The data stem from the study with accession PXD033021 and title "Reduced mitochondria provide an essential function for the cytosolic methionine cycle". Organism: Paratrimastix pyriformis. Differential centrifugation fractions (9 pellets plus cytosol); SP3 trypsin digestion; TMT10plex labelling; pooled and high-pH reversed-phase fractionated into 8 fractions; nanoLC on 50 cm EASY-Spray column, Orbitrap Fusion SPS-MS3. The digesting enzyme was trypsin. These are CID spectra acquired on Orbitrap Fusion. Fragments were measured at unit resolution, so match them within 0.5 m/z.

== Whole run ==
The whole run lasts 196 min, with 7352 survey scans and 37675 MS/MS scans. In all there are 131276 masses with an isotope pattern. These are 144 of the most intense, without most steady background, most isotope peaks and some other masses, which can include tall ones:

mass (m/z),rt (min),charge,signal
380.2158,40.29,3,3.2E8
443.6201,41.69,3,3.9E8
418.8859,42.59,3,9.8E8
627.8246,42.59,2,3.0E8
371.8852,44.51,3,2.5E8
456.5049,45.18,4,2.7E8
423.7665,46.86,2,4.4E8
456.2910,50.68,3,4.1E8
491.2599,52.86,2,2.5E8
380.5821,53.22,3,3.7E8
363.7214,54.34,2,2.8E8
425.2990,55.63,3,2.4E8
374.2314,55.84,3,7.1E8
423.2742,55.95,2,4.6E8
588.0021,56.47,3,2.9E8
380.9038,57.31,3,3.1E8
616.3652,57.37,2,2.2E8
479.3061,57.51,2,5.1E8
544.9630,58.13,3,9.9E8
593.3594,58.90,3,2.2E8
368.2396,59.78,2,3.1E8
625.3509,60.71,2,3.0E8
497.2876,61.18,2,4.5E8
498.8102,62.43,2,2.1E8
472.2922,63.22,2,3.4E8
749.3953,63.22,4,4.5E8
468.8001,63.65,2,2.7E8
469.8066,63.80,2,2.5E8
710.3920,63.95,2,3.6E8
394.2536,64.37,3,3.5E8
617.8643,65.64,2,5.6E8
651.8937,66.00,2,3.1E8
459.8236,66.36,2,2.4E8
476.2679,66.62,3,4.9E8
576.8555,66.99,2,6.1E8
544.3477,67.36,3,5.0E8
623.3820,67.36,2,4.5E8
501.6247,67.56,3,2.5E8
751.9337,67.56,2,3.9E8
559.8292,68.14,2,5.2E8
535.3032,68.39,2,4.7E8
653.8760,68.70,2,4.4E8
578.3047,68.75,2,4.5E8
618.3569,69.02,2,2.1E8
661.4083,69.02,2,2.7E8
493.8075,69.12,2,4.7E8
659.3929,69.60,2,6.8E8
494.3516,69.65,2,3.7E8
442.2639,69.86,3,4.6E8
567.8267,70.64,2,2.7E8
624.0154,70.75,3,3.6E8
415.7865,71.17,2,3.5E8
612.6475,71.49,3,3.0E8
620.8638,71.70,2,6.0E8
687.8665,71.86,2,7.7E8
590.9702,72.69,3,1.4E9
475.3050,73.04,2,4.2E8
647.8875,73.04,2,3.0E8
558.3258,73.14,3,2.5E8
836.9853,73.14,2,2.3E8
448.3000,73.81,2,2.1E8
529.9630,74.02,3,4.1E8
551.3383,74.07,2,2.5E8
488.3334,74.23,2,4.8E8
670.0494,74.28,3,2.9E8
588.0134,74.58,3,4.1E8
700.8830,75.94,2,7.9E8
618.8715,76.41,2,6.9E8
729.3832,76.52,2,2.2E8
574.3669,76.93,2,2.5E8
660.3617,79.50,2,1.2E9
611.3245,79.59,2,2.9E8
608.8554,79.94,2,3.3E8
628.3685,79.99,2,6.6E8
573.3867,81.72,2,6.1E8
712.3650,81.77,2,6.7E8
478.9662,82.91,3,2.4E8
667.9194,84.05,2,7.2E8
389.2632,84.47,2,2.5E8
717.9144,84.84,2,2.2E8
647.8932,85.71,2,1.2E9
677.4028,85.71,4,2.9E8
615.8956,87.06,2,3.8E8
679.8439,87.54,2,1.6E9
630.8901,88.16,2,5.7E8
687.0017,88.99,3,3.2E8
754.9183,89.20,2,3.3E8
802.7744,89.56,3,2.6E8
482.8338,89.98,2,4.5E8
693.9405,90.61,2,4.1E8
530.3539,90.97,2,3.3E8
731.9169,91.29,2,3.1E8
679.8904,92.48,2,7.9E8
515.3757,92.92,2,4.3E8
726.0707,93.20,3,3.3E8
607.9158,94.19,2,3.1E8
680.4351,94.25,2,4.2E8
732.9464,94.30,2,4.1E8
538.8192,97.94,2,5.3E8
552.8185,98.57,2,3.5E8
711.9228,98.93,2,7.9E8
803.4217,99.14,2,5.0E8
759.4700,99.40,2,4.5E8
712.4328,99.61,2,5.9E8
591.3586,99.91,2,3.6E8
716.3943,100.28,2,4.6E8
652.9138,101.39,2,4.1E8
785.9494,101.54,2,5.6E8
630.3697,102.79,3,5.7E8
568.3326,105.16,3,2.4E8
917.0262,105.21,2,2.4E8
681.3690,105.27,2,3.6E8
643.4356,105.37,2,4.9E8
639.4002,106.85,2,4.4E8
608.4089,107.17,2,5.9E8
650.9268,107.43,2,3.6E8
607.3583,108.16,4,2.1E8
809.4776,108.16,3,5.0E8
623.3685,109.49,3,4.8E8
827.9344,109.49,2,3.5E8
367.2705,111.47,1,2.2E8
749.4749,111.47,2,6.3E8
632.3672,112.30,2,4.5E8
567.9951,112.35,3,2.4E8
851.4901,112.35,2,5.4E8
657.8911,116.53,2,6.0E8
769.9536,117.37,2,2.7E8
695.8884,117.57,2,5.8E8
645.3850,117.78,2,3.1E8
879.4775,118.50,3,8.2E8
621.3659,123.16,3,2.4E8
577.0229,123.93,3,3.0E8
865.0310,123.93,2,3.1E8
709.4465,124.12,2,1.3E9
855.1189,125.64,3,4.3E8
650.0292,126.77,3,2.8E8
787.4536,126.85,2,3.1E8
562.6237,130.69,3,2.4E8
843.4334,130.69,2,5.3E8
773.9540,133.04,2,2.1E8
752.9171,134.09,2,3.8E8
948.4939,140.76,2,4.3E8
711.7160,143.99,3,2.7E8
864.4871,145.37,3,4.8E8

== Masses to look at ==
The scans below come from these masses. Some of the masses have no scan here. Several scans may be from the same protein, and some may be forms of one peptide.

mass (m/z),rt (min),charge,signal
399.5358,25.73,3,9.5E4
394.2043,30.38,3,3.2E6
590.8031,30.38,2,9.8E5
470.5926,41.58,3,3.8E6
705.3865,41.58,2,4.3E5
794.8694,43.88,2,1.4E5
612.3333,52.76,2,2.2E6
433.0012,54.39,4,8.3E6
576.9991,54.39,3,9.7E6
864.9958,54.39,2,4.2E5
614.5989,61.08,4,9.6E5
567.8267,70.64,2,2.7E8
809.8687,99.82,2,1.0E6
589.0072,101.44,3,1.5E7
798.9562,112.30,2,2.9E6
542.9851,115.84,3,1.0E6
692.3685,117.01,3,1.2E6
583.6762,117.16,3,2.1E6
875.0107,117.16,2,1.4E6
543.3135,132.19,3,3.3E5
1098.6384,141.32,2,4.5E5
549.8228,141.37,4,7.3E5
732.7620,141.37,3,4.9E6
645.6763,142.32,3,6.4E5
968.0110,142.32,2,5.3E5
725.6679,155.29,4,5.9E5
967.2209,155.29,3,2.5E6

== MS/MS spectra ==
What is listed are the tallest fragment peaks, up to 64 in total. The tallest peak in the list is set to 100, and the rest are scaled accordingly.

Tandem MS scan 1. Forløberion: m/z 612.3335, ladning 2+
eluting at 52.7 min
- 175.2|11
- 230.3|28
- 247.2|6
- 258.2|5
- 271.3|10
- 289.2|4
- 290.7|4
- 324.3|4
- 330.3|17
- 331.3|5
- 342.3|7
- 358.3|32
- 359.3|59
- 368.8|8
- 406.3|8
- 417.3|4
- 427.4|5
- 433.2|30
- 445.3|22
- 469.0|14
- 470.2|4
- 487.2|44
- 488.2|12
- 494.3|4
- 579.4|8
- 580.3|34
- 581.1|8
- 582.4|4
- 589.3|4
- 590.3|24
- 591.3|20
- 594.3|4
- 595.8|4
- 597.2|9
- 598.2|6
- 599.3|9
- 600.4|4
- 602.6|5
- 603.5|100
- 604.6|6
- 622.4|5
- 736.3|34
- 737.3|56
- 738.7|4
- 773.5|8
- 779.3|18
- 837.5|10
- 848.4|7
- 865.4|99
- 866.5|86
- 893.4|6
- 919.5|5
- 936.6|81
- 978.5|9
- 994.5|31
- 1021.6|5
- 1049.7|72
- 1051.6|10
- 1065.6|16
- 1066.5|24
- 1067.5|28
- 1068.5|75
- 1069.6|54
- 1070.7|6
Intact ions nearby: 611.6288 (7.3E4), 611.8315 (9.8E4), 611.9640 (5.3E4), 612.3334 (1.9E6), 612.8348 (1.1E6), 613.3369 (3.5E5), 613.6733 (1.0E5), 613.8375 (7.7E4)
Best hit: [TMT6plex]-QSYQEALR
Match probability: 99%
Protein: MFS-type transporter (PAPYR_2293, A0ABQ8UQ13)
Ions assigned: {"175.2": "y1", "271.3": "y2-17", "330.3": "a1", "342.3": "y3-17", "358.3": "b1", "359.3": "y3", "417.3": "a2", "427.4": "b2-18", "445.3": "b2", "470.2": "y4-18", "580.3": "a3", "590.3": "b3-18", "599.3": "y5-17", "600.4": "y5-17 iso1", "603.5": "precursor-18^2+", "736.3": "b4", "779.3": "y6", "837.5": "a5", "865.4": "b5", "866.5": "y7", "919.5": "b6-17", "936.6": "b6", "1021.6": "a7", "1049.7": "b7"}

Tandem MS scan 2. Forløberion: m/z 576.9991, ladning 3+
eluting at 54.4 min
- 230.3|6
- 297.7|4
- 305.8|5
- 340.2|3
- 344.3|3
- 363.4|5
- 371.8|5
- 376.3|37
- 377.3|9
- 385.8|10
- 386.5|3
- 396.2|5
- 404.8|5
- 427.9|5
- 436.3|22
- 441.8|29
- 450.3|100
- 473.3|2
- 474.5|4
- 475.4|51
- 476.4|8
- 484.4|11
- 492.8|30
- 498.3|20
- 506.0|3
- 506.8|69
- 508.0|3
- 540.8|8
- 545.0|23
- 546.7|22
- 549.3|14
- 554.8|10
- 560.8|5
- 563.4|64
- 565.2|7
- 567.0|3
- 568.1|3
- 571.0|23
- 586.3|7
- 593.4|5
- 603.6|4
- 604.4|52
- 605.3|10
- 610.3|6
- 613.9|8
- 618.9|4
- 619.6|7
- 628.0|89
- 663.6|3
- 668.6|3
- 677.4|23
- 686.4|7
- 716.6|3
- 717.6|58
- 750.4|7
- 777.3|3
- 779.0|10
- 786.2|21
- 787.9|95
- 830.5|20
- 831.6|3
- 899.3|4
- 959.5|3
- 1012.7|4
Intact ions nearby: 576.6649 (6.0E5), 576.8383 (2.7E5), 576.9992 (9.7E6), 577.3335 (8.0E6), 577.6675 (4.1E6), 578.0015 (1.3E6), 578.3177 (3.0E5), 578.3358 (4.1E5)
Best hit: [TMT6plex]-RSHC[Carbamidomethyl]EILEVK[TMT6plex]
Match probability: 99%
Protein: 60S ribosomal protein L18a (PAPYR_6973, A0ABQ8UL49)
Ions assigned: {"305.8": "b3^2+", "376.3": "y1", "377.3": "y1 iso1", "385.8": "b4^2+", "450.3": "b5^2+", "473.3": "b2", "475.4": "y2", "476.4": "y2 iso1", "506.8": "b6^2+", "563.4": "b7^2+", "571.0": "precursor-18^3+", "586.3": "y3-18", "593.4": "b3-17", "604.4": "y3", "605.3": "y3 iso1", "610.3": "b3", "628.0": "b8^2+", "677.4": "b9^2+", "717.6": "y4", "830.5": "y5", "831.6": "y5 iso1"}

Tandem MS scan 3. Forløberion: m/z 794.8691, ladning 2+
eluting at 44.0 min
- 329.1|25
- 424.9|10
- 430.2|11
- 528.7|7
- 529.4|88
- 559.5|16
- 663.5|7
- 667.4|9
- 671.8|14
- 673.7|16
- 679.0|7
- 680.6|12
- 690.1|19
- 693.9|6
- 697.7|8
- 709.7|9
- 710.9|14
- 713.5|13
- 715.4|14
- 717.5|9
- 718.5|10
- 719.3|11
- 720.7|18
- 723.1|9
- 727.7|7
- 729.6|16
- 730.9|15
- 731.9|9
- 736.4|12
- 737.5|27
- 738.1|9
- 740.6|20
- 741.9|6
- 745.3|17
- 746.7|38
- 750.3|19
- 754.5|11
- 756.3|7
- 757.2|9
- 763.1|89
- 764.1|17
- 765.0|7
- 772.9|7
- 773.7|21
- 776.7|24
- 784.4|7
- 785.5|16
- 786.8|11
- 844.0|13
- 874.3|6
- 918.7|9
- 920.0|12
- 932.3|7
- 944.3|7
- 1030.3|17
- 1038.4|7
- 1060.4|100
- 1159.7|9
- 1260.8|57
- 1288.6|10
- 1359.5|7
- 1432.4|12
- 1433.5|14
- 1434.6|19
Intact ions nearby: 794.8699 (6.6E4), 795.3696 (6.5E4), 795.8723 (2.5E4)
Best hit: [TMT6plex]-AEEGEEADAEGPR
Match probability: 99%
Protein: MFS-type transporter (PAPYR_2293, A0ABQ8UQ13)
Ions assigned: {"329.1": "y3", "430.2": "b2", "529.4": "y5", "559.5": "b3", "715.4": "y7", "717.5": "a5", "745.3": "b5", "874.3": "b6", "1030.3": "y10", "1060.4": "b8", "1159.7": "y11", "1260.8": "b10", "1288.6": "y12"}

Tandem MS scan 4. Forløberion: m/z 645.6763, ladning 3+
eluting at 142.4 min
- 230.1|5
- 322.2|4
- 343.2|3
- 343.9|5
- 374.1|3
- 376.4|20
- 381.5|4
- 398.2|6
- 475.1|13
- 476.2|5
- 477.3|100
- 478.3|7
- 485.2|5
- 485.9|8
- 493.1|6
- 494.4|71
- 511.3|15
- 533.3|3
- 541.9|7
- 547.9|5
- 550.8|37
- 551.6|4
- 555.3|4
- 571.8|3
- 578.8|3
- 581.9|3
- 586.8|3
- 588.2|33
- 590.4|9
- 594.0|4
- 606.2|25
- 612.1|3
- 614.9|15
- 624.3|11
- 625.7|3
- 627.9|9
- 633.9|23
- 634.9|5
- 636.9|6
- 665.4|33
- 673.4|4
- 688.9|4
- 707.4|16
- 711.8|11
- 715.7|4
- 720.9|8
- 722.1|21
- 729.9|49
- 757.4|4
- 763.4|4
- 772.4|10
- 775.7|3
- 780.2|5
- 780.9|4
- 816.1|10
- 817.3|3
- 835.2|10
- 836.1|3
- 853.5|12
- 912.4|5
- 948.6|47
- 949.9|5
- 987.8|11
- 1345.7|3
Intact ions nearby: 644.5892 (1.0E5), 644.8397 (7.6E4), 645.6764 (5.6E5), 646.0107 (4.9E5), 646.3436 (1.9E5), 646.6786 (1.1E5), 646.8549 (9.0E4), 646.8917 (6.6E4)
Best hit: [Acetyl]-MMSTITQIPEGNITK[TMT6plex]
Match probability: 99%
Protein: Tetratricopeptide repeat protein 30A (PAPYR_3012, A0ABQ8UNL4)
Ions assigned: {"374.1": "b3-18", "376.4": "y1", "475.1": "b4-18 or b8^2+", "477.3": "y2", "478.3": "y2 iso1", "493.1": "b4", "494.4": "y7^2+", "550.8": "y8^2+", "578.8": "b10-18^2+", "588.2": "b10^2+ or b5-18", "590.4": "y3", "606.2": "b5", "614.9": "y9^2+", "665.4": "y10^2+", "673.4": "b12^2+", "707.4": "b6", "720.9": "b13-18^2+", "722.1": "y11^2+", "729.9": "b13^2+", "772.4": "y12^2+", "816.1": "y13^2+", "817.3": "b7-18", "835.2": "b7", "836.1": "b7 iso1", "948.6": "b8", "987.8": "y7", "1345.7": "b12"}

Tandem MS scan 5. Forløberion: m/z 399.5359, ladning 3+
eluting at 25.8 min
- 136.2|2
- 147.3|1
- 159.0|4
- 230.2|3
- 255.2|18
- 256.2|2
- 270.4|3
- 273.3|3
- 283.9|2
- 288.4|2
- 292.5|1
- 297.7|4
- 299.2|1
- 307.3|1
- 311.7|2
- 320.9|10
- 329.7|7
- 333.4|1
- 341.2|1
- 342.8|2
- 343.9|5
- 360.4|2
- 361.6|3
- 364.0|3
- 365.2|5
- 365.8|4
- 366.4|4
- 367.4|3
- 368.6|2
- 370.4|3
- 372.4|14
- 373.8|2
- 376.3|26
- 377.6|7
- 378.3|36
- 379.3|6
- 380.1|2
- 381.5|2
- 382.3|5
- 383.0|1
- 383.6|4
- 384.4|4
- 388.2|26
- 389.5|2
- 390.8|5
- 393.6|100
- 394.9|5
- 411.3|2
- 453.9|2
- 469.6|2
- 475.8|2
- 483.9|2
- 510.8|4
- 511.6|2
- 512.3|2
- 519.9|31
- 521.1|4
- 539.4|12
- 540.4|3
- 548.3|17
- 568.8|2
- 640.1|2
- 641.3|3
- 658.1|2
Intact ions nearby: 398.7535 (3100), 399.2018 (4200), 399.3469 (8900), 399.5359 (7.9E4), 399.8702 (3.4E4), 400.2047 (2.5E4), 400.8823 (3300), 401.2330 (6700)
Best hit: TGTHNM[Oxidation]YK[TMT6plex]
Match probability: 95%
Protein: 60S ribosomal protein L18a (PAPYR_6973, A0ABQ8UL49)
Ions assigned: {"159.0": "b2", "320.9": "b6-18^2+", "329.7": "b6^2+", "376.3": "y1", "393.6": "precursor-18^3+", "411.3": "b7^2+", "519.9": "y6^2+", "539.4": "y2", "540.4": "y2 iso1", "548.3": "y7^2+"}

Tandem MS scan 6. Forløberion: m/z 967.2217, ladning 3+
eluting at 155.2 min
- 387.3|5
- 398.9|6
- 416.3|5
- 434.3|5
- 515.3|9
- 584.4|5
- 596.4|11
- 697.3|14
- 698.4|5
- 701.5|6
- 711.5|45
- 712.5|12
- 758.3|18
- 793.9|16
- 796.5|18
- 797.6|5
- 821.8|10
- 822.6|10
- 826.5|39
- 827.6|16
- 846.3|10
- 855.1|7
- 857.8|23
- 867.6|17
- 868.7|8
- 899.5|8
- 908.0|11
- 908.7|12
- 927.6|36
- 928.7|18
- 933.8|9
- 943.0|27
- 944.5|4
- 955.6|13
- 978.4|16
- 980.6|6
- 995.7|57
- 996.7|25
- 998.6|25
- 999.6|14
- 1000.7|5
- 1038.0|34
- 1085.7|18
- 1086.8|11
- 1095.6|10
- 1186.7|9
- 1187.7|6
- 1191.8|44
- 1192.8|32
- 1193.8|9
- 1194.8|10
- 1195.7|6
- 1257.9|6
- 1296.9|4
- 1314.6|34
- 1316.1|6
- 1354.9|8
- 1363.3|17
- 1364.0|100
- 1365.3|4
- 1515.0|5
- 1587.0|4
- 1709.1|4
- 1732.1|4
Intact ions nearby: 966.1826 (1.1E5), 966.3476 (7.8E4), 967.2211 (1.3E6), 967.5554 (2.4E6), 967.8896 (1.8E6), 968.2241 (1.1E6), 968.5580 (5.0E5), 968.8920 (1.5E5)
Best hit: [TMT6plex]-ADPALVAQPVPLLAGATSATDPVQLVR
Match probability: 99%
Protein: MFS-type transporter (PAPYR_2293, A0ABQ8UQ13)
Ions assigned: {"387.3": "y3", "398.9": "b6^2+", "416.3": "b2", "434.3": "b7^2+", "515.3": "y4", "584.4": "b4", "596.4": "y5-18 or b10^2+", "697.3": "b5", "698.4": "b5 iso1", "701.5": "b12^2+", "711.5": "y6", "712.5": "y6 iso1", "758.3": "b13^2+", "793.9": "b14^2+", "796.5": "b6", "821.8": "b15^2+", "826.5": "y7", "827.6": "y7 iso1", "855.1": "y17^2+", "857.8": "b16^2+", "867.6": "b7", "868.7": "b7 iso1", "908.0": "b17^2+", "927.6": "y8", "928.7": "y8 iso1", "980.6": "y9-18", "995.7": "b8", "996.7": "b8 iso1", "998.6": "y9", "999.6": "y9 iso1", "1038.0": "b20^2+", "1085.7": "y10", "1086.8": "y10 iso1", "1095.6": "b21^2+", "1186.7": "y11", "1187.7": "y11 iso1", "1191.8": "b10", "1192.8": "b10 iso1", "1314.6": "y13", "1363.3": "b26^2+", "1515.0": "b13", "1709.1": "y17"}

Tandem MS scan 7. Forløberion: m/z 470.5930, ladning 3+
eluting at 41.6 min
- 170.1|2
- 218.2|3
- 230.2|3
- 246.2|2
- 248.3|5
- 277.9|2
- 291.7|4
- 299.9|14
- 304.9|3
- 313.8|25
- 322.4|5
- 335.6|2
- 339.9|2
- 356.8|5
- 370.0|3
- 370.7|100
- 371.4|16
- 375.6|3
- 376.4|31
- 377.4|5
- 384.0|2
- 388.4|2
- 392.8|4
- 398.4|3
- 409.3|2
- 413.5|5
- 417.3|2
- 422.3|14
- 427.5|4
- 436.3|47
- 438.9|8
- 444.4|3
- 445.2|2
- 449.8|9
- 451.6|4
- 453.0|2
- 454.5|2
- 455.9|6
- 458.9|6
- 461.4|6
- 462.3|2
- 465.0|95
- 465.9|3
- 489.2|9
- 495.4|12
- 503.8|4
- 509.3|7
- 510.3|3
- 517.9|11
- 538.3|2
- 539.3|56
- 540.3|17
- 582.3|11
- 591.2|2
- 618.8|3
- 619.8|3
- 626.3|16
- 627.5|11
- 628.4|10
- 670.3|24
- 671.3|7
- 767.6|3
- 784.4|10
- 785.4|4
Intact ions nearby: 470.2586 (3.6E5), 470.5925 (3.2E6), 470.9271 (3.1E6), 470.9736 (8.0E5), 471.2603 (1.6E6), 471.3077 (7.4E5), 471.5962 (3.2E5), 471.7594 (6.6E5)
Compared with scan 5, this peptide measures about 213.17 Da heavier. Recurring here: that scan's y1 and y2. Shifted by that mass, divided by the ion's charge: scan 5's b6^2+ to 436.3, b7^2+ to 517.9.
Best hit: [TMT6plex]-TGTHNMYK[TMT6plex]
Match probability: 99%
Protein: 60S ribosomal protein L18a (PAPYR_6973, A0ABQ8UL49)
Ions assigned: {"313.8": "b4^2+", "370.7": "b5^2+", "376.4": "y1", "377.4": "y1 iso1", "392.8": "y4^2+", "436.3": "b6^2+", "489.2": "b3", "517.9": "b7^2+", "539.3": "y2", "626.3": "b4", "670.3": "y3", "671.3": "y3 iso1", "784.4": "y4", "785.4": "y4 iso1"}

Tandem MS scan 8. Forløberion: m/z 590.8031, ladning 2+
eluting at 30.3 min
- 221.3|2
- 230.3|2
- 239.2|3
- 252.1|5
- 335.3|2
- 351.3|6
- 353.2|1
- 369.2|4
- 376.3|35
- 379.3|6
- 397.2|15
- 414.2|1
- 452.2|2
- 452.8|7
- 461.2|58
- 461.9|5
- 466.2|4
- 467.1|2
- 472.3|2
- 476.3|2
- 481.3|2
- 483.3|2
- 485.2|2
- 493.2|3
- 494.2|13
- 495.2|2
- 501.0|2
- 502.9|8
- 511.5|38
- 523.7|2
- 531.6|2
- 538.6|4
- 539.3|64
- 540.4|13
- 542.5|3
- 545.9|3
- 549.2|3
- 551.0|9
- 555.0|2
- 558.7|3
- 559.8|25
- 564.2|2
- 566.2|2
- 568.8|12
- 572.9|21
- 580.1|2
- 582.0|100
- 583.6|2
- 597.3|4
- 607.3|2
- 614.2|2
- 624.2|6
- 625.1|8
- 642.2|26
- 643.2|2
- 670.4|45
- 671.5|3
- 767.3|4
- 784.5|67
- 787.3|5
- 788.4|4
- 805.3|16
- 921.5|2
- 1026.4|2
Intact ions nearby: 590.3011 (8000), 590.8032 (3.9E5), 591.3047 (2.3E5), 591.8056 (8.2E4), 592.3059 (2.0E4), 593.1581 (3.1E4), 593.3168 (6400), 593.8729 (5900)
Compared with scan 7, this peptide measures about 229.17 Da lighter. Shared peaks include that scan's y1, y2, y3 and y4. Shifted by that mass: that scan's b4 to 397.2.
Best hit: TGTHNMYK[TMT6plex]
Match probability: 99%
Protein: 60S ribosomal protein L18a (PAPYR_6973, A0ABQ8UL49)
Ions assigned: {"369.2": "a4", "376.3": "y1", "379.3": "b4-18", "397.2": "b4", "461.2": "y5^2+", "493.2": "b5-18", "494.2": "b5-17", "495.2": "b5-17 iso1", "511.5": "y6^2+", "539.3": "y2", "540.4": "y2 iso1", "582.0": "precursor-18^2+", "624.2": "b6-18", "625.1": "b6-17", "642.2": "b6", "643.2": "b6 iso1", "670.4": "y3", "671.5": "y3 iso1", "784.5": "y4", "787.3": "b7-18", "805.3": "b7", "921.5": "y5"}

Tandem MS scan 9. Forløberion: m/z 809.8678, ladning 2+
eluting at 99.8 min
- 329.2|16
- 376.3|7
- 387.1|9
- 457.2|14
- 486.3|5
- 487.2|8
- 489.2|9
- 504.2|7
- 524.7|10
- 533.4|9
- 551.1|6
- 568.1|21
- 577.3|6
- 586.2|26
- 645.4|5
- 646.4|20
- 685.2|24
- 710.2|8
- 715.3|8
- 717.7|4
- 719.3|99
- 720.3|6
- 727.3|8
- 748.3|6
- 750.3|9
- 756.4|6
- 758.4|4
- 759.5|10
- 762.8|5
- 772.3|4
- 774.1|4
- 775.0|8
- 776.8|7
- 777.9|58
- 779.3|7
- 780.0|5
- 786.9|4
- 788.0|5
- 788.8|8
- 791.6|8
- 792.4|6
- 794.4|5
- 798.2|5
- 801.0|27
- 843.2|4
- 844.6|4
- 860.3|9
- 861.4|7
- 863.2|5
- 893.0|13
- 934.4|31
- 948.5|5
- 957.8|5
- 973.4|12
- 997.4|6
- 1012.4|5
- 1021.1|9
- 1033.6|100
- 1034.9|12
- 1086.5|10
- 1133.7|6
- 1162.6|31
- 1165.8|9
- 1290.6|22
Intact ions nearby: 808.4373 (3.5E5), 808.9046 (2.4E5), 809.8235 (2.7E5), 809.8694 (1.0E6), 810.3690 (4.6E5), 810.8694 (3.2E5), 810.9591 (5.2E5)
Best hit: [TMT6plex]-DTSLC[Carbamidomethyl]GAVEQM[Oxidation]Y
Match probability: 99%
Protein: 60S ribosomal protein L18a (PAPYR_6973, A0ABQ8UL49)
Ions assigned: {"329.2": "y2", "457.2": "y3", "533.4": "b3", "568.1": "y4-18", "586.2": "y4", "646.4": "b4", "685.2": "y5", "756.4": "y6", "801.0": "precursor-18^2+", "934.4": "b7", "973.4": "y8", "1033.6": "b8", "1086.5": "y9", "1162.6": "b9", "1290.6": "b10"}

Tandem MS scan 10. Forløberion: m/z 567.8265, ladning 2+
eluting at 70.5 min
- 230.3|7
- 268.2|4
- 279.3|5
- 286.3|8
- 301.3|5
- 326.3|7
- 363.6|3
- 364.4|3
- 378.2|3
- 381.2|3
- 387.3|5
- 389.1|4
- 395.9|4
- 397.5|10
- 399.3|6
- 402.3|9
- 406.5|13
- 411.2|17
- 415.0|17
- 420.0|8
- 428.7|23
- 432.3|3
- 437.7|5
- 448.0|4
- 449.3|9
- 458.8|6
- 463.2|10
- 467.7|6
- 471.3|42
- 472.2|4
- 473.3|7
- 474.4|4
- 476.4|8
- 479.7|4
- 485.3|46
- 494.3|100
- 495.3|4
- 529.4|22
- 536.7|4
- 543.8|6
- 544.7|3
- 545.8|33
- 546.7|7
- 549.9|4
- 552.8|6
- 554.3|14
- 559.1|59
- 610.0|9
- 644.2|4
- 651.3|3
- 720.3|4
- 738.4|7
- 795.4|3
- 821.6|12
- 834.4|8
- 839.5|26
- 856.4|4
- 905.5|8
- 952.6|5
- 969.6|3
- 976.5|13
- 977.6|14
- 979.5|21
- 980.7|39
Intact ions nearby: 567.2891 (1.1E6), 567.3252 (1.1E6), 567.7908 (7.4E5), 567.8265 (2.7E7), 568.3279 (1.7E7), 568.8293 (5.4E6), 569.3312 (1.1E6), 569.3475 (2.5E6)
Best hit: [TMT6plex]-ANRPSTLF
Match probability: 75%
Protein: 60S ribosomal protein L18a (PAPYR_6973, A0ABQ8UL49), if the peptide is right
Ions assigned: {"279.3": "y2", "301.3": "b1", "387.3": "a2", "428.7": "b6^2+", "449.3": "y4-18", "485.3": "b7^2+", "554.3": "b3-17", "559.1": "precursor-18^2+", "720.3": "y6", "738.4": "b5-17", "834.4": "y7", "839.5": "b6-17", "856.4": "b6", "952.6": "b7-17", "969.6": "b7"}

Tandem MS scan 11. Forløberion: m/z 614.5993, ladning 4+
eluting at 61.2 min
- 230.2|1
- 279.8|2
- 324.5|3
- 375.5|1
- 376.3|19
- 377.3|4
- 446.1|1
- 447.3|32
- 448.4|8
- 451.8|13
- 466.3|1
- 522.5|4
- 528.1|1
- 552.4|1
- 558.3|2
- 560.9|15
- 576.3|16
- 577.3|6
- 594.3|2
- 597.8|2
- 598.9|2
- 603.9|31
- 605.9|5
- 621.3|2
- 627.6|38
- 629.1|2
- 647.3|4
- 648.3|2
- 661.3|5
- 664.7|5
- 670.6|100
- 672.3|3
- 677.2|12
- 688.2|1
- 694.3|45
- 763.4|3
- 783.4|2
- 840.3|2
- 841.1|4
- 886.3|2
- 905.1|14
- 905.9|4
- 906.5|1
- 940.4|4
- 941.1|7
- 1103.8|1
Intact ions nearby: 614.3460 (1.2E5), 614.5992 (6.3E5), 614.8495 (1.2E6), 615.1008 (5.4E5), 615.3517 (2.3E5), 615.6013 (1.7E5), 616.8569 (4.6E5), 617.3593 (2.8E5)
Best hit: [TMT6plex]-NK[TMT6plex]RPIVADPDDEAEAK[TMT6plex]
Match probability: 90%
Protein: MFS-type transporter (PAPYR_2293, A0ABQ8UQ13)
Ions assigned: {"324.5": "y4^2+", "376.3": "y1", "377.3": "y1 iso1", "447.3": "y2", "448.4": "y2 iso1", "451.8": "b8^3+", "522.5": "b10^3+", "558.3": "y3-18", "560.9": "b11^3+", "576.3": "y3", "577.3": "y3 iso1", "603.9": "b12^3+", "627.6": "b13^3+", "647.3": "y4", "648.3": "y4 iso1", "670.6": "b14^3+", "677.2": "b8^2+", "694.3": "b15^3+", "905.1": "b12^2+", "940.4": "b13^2+"}

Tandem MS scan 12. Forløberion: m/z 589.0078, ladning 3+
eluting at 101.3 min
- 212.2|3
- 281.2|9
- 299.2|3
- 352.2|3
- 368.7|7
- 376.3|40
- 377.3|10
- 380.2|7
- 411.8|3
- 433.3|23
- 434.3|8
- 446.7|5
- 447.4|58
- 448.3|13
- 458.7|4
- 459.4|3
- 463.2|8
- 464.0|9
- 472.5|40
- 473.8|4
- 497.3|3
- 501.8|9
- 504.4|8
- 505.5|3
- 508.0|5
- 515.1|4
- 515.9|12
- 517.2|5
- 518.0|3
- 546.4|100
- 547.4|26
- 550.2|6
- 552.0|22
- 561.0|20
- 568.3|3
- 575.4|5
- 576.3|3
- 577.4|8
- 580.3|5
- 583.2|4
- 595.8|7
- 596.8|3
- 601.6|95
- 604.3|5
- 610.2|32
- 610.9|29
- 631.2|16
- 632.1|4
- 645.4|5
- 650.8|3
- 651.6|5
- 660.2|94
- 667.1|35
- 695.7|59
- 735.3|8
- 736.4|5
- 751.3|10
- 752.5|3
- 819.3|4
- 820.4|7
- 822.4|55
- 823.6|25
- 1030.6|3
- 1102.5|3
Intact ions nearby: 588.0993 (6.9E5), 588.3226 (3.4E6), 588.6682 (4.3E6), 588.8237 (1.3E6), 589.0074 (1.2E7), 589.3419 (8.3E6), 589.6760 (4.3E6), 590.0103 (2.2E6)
Best hit: [TMT6plex]-M[Oxidation]NIFAPNSVVAK[TMT6plex]
Match probability: 99%
Protein: 60S ribosomal protein L18a (PAPYR_6973, A0ABQ8UL49)
Ions assigned: {"376.3": "y1", "447.4": "y2", "448.3": "y2 iso1", "472.5": "y7^2+", "508.0": "y8^2+", "546.4": "y3", "547.4": "y3 iso1", "552.0": "b8-18^2+", "561.0": "b8^2+", "601.6": "b9-18^2+", "604.3": "b3", "610.2": "b9^2+", "645.4": "y4", "660.2": "b10^2+", "695.7": "b11^2+", "751.3": "b4", "822.4": "b5", "823.6": "b5 iso1"}

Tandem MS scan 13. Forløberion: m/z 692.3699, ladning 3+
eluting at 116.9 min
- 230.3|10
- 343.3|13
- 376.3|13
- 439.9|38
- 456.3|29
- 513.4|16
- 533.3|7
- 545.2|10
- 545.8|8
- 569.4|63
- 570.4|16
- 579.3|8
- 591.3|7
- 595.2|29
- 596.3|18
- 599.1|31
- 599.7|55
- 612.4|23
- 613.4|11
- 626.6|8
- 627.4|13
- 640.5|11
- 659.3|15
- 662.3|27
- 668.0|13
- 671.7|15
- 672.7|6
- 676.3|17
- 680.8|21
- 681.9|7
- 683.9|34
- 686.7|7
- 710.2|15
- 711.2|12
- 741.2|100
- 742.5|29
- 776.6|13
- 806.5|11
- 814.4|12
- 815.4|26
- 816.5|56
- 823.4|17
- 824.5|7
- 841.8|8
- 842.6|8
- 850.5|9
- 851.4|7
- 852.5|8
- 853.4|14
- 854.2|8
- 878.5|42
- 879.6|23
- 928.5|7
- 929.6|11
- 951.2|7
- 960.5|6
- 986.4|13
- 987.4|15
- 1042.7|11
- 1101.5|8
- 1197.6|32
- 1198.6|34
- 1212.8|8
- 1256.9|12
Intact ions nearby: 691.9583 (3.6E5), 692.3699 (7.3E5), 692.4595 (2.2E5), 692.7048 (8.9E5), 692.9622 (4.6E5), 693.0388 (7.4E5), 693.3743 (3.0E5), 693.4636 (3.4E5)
Best hit: [TMT6plex]-AIVVEHPNYIDC[Carbamidomethyl]FLR
Match probability: 99%
Protein: MFS-type transporter (PAPYR_2293, A0ABQ8UQ13)
Ions assigned: {"439.9": "b6^2+", "513.4": "b3", "545.2": "b8^2+", "595.2": "y4", "599.7": "y9^2+", "612.4": "b4", "613.4": "b4 iso1", "668.0": "y10^2+", "683.9": "b10^2+", "710.2": "y5", "741.2": "b11^2+", "823.4": "y6", "824.5": "y6 iso1", "850.5": "a6", "878.5": "b6", "879.6": "b6 iso1", "951.2": "b14^2+", "986.4": "y7", "1197.6": "y9"}

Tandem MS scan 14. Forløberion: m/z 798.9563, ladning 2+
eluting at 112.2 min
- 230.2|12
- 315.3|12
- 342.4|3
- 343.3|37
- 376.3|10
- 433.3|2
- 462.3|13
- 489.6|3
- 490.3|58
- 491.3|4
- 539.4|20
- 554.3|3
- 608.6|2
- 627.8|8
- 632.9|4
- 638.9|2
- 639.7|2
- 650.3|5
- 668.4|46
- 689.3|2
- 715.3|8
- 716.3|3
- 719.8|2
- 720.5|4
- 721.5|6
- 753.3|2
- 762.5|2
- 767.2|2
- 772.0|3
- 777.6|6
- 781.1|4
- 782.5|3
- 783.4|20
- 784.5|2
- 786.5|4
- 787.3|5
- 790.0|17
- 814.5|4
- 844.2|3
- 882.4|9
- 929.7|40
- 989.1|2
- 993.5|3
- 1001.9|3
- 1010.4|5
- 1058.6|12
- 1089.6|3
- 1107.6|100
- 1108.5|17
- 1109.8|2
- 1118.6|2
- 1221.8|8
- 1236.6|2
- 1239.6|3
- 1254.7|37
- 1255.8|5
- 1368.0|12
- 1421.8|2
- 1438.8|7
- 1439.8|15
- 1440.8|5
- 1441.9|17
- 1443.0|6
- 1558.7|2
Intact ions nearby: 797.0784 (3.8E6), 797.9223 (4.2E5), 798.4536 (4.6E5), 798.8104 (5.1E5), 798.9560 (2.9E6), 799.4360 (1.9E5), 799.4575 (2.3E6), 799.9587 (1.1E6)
Best hit: [TMT6plex]-LFPQVDEYK[TMT6plex]
Match probability: 99%
Protein: Tetratricopeptide repeat protein 30A (PAPYR_3012, A0ABQ8UNL4)
Ions assigned: {"315.3": "a1", "343.3": "b1", "376.3": "y1", "462.3": "a2", "490.3": "b2", "491.3": "b2 iso1", "539.4": "y2", "554.3": "y7^2+", "627.8": "y8^2+", "668.4": "y3", "715.3": "b4", "716.3": "b4 iso1", "783.4": "y4", "784.5": "y4 iso1", "786.5": "a5", "790.0": "precursor-18^2+", "814.5": "b5", "882.4": "y5", "929.7": "b6", "993.5": "y6-17", "1010.4": "y6", "1058.6": "b7", "1089.6": "y7-18", "1107.6": "y7", "1108.5": "y7 iso1", "1221.8": "b8", "1236.6": "y8-18", "1254.7": "y8", "1255.8": "y8 iso1"}

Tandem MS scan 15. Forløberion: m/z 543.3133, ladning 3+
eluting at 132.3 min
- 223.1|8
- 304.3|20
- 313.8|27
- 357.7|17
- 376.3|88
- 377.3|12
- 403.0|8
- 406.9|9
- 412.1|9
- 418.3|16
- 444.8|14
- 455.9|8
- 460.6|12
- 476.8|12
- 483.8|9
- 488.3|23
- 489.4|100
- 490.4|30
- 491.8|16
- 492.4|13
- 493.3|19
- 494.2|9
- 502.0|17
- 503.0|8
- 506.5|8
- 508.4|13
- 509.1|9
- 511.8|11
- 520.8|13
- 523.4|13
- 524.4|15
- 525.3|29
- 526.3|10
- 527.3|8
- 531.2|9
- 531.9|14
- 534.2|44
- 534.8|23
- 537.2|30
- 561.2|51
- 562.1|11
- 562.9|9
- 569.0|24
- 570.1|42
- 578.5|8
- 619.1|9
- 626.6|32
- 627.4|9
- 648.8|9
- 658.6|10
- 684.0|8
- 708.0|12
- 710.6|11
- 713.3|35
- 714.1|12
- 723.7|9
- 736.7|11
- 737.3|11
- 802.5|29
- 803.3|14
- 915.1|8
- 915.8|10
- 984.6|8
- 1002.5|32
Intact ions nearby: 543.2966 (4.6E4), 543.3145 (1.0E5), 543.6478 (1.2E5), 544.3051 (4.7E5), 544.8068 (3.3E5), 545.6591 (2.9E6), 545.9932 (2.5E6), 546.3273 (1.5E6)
Best hit: [TMT6plex]-FN[Deamidated]YFLSHLK[TMT6plex]
Match probability: 98%
Protein: 60S ribosomal protein L18a (PAPYR_6973, A0ABQ8UL49)
Ions assigned: {"376.3": "y1", "489.4": "y2", "490.4": "y2 iso1", "502.0": "b6^2+", "569.0": "y7^2+", "570.1": "b7^2+", "626.6": "y8^2+ or y3", "713.3": "y4", "714.1": "y4 iso1", "802.5": "b4", "803.3": "b4 iso1", "1002.5": "b6"}

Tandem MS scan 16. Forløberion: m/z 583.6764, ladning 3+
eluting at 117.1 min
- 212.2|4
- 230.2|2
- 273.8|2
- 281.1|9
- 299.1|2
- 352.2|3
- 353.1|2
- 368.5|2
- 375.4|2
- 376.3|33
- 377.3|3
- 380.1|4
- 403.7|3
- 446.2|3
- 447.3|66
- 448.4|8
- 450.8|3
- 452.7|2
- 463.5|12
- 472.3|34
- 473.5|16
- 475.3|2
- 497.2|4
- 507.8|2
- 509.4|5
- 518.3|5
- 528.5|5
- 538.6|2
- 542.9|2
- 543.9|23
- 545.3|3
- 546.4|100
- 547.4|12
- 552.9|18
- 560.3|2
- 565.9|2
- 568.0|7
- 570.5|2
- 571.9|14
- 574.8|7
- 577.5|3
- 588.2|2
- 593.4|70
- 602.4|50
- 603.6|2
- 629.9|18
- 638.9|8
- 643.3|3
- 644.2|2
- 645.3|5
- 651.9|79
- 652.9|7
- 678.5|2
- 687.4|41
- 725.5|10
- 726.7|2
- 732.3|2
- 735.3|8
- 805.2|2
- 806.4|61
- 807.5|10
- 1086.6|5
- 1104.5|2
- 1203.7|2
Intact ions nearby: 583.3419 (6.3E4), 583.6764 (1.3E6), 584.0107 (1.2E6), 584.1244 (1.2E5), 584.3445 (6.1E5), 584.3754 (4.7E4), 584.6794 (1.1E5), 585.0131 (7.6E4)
Relative to scan 12, this peptide measures about 15.99 Da lighter. Recurring here: scan 12's y1, y2, y3, y4, y7^2+ and y8^2+. Shifted by that mass, divided by the ion's charge: scan 12's b3 to 588.2, b4 to 735.3, b5 to 806.4, b8^2+ to 552.9, b9^2+ to 602.4.
Best hit: [TMT6plex]-MNIFAPNSVVAK[TMT6plex]
Match probability: 99%
Protein: 60S ribosomal protein L18a (PAPYR_6973, A0ABQ8UL49)
Ions assigned: {"376.3": "y1", "377.3": "y1 iso1", "447.3": "y2", "448.4": "y2 iso1", "463.5": "y7-18^2+", "472.3": "y7^2+", "475.3": "b2", "507.8": "y8^2+", "509.4": "b7^2+", "528.5": "y3-18", "543.9": "b8-18^2+", "546.4": "y3", "547.4": "y3 iso1", "552.9": "b8^2+", "588.2": "b3", "593.4": "b9-18^2+", "602.4": "b9^2+", "645.3": "y4", "651.9": "b10^2+", "687.4": "b11^2+", "732.3": "y5", "735.3": "b4", "806.4": "b5", "807.5": "b5 iso1", "1086.6": "b8-18", "1104.5": "b8", "1203.7": "b9"}

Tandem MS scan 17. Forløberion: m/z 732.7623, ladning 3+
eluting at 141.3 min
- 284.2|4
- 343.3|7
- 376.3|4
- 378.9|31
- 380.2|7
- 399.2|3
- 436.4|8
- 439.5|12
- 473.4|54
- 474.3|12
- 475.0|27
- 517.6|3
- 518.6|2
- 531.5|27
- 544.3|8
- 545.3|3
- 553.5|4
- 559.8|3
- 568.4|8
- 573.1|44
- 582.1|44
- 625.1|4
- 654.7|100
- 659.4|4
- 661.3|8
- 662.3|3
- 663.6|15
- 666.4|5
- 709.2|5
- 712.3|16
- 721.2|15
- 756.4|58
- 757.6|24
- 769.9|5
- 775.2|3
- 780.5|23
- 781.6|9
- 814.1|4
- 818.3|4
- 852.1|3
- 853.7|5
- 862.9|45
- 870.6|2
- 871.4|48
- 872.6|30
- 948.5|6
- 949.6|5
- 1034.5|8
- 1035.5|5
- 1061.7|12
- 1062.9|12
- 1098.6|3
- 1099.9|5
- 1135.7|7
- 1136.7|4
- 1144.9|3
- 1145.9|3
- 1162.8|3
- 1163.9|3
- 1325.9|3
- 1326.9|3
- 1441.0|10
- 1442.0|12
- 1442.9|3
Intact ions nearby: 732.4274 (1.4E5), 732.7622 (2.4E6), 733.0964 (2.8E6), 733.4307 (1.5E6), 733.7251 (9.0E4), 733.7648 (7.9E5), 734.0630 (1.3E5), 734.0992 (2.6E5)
Best hit: [TMT6plex]-LPILNPALTYDPDAPK[TMT6plex]
Match probability: 99%
Protein: MFS-type transporter (PAPYR_2293, A0ABQ8UQ13)
Ions assigned: {"343.3": "b1", "376.3": "y1", "378.9": "y5^2+", "436.4": "y6^2+", "439.5": "b6^2+", "473.4": "y2", "474.3": "y2 iso1", "475.0": "b7^2+", "531.5": "b8^2+", "544.3": "y3", "545.3": "y3 iso1", "553.5": "b3", "568.4": "y8^2+", "573.1": "b9-18^2+", "582.1": "b9^2+", "625.1": "y9^2+", "654.7": "b10-18^2+", "659.4": "y4", "663.6": "b10^2+", "666.4": "b4", "721.2": "b11^2+", "756.4": "y5", "780.5": "b5", "781.6": "b5 iso1", "862.9": "b14^2+", "871.4": "y6", "872.6": "y6 iso1", "948.5": "b7", "1034.5": "y7", "1035.5": "y7 iso1", "1061.7": "b8", "1135.7": "y8", "1136.7": "y8 iso1", "1162.8": "b9", "1325.9": "b10", "1441.0": "b11"}

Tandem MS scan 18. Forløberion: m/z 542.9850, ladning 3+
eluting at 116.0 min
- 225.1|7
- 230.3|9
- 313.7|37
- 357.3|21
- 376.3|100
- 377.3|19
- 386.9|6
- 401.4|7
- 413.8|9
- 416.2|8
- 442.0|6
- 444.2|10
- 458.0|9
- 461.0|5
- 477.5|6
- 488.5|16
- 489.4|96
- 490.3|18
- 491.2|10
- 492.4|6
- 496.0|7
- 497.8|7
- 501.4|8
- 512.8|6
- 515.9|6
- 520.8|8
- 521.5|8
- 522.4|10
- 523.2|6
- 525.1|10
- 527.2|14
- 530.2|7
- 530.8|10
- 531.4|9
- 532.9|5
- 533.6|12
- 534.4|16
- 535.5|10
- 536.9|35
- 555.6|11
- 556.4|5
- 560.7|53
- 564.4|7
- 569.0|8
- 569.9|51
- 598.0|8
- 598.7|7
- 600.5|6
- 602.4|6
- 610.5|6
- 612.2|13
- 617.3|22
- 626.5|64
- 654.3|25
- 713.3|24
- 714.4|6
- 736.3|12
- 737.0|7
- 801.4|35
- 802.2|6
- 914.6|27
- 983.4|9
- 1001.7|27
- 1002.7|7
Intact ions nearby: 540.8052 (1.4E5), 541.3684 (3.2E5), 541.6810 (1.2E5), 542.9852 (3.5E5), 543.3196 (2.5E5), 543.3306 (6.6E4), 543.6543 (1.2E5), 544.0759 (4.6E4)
Relative to scan 15, this peptide measures about 0.98 Da lighter. Recurring here: scan 15's b7^2+, y1, y2, y4 and y7^2+.
Best hit: [TMT6plex]-FNYFLSHLK[TMT6plex]
Match probability: 99%
Protein: 60S ribosomal protein L18a (PAPYR_6973, A0ABQ8UL49)
Ions assigned: {"313.7": "y3^2+", "357.3": "y4^2+", "376.3": "y1", "401.4": "b4^2+", "413.8": "y5^2+", "458.0": "b5^2+", "489.4": "y2", "490.3": "y2 iso1", "501.4": "b6^2+", "536.9": "precursor-18^3+", "569.0": "y7^2+", "569.9": "b7^2+", "626.5": "y3 or b8^2+", "654.3": "b3", "713.3": "y4", "714.4": "y4 iso1", "801.4": "b4", "802.2": "b4 iso1", "914.6": "b5", "1001.7": "b6", "1002.7": "b6 iso1"}

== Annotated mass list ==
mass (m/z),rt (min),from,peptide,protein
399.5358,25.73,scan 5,TGTHNM[Oxidation]YK[TMT6plex],60S ribosomal protein L18a (A0ABQ8UL49)
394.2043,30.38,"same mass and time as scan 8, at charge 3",TGTHNMYK[TMT6plex],60S ribosomal protein L18a (A0ABQ8UL49)
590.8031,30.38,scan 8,TGTHNMYK[TMT6plex],60S ribosomal protein L18a (A0ABQ8UL49)
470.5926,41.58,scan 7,[TMT6plex]-TGTHNMYK[TMT6plex],60S ribosomal protein L18a (A0ABQ8UL49)
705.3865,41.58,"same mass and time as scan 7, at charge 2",[TMT6plex]-TGTHNMYK[TMT6plex],60S ribosomal protein L18a (A0ABQ8UL49)
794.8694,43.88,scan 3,[TMT6plex]-AEEGEEADAEGPR,MFS-type transporter (A0ABQ8UQ13)
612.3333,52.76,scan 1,[TMT6plex]-QSYQEALR,MFS-type transporter (A0ABQ8UQ13)
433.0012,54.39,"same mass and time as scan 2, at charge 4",[TMT6plex]-RSHC[Carbamidomethyl]EILEVK[TMT6plex],60S ribosomal protein L18a (A0ABQ8UL49)
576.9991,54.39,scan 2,[TMT6plex]-RSHC[Carbamidomethyl]EILEVK[TMT6plex],60S ribosomal protein L18a (A0ABQ8UL49)
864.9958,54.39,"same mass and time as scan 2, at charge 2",[TMT6plex]-RSHC[Carbamidomethyl]EILEVK[TMT6plex],60S ribosomal protein L18a (A0ABQ8UL49)
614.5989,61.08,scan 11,[TMT6plex]-NK[TMT6plex]RPIVADPDDEAEAK[TMT6plex],MFS-type transporter (A0ABQ8UQ13)
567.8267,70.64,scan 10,[TMT6plex]-ANRPSTLF (uncertain),"60S ribosomal protein L18a (A0ABQ8UL49), if the peptide is right"
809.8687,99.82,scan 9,[TMT6plex]-DTSLC[Carbamidomethyl]GAVEQM[Oxidation]Y,60S ribosomal protein L18a (A0ABQ8UL49)
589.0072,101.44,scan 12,[TMT6plex]-M[Oxidation]NIFAPNSVVAK[TMT6plex],60S ribosomal protein L18a (A0ABQ8UL49)
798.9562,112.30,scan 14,[TMT6plex]-LFPQVDEYK[TMT6plex],Tetratricopeptide repeat protein 30A (A0ABQ8UNL4)
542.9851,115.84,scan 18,[TMT6plex]-FNYFLSHLK[TMT6plex],60S ribosomal protein L18a (A0ABQ8UL49)
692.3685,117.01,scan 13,[TMT6plex]-AIVVEHPNYIDC[Carbamidomethyl]FLR,MFS-type transporter (A0ABQ8UQ13)
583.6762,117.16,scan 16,[TMT6plex]-MNIFAPNSVVAK[TMT6plex],60S ribosomal protein L18a (A0ABQ8UL49)
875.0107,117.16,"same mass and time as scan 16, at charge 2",[TMT6plex]-MNIFAPNSVVAK[TMT6plex],60S ribosomal protein L18a (A0ABQ8UL49)
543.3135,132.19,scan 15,[TMT6plex]-FN[Deamidated]YFLSHLK[TMT6plex],60S ribosomal protein L18a (A0ABQ8UL49)
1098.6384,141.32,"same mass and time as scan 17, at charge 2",[TMT6plex]-LPILNPALTYDPDAPK[TMT6plex],MFS-type transporter (A0ABQ8UQ13)
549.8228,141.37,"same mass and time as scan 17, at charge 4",[TMT6plex]-LPILNPALTYDPDAPK[TMT6plex],MFS-type transporter (A0ABQ8UQ13)
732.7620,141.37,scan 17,[TMT6plex]-LPILNPALTYDPDAPK[TMT6plex],MFS-type transporter (A0ABQ8UQ13)
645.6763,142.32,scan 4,[Acetyl]-MMSTITQIPEGNITK[TMT6plex],Tetratricopeptide repeat protein 30A (A0ABQ8UNL4)
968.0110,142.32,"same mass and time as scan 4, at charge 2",[Acetyl]-MMSTITQIPEGNITK[TMT6plex],Tetratricopeptide repeat protein 30A (A0ABQ8UNL4)
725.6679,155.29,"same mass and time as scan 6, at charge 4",[TMT6plex]-ADPALVAQPVPLLAGATSATDPVQLVR,MFS-type transporter (A0ABQ8UQ13)
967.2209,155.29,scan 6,[TMT6plex]-ADPALVAQPVPLLAGATSATDPVQLVR,MFS-type transporter (A0ABQ8UQ13)

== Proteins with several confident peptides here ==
- Scans 1, 3, 6, 11, 13 and 17: 6 peptides of MFS-type transporter (PAPYR_2293, A0ABQ8UQ13). These scans cover residues 227-242, 250-265, 582-608, 1338-1345, 1401-1415 and 1952-1964 of its 2582 residues.
- Scans 2, 5, 7, 8, 9, 12, 15, 16 and 18: 5 peptides of 60S ribosomal protein L18a (PAPYR_6973, A0ABQ8UL49). These scans cover residues 25-36, 39-47, 51-60, 83-90 and 94-105 of its 174 residues. Scan 10 may belong here too.
- Scans 4 and 14: 2 peptides of Tetratricopeptide repeat protein 30A (PAPYR_3012, A0ABQ8UNL4). These scans cover residues 1-15 and 73-81 of its 623 residues.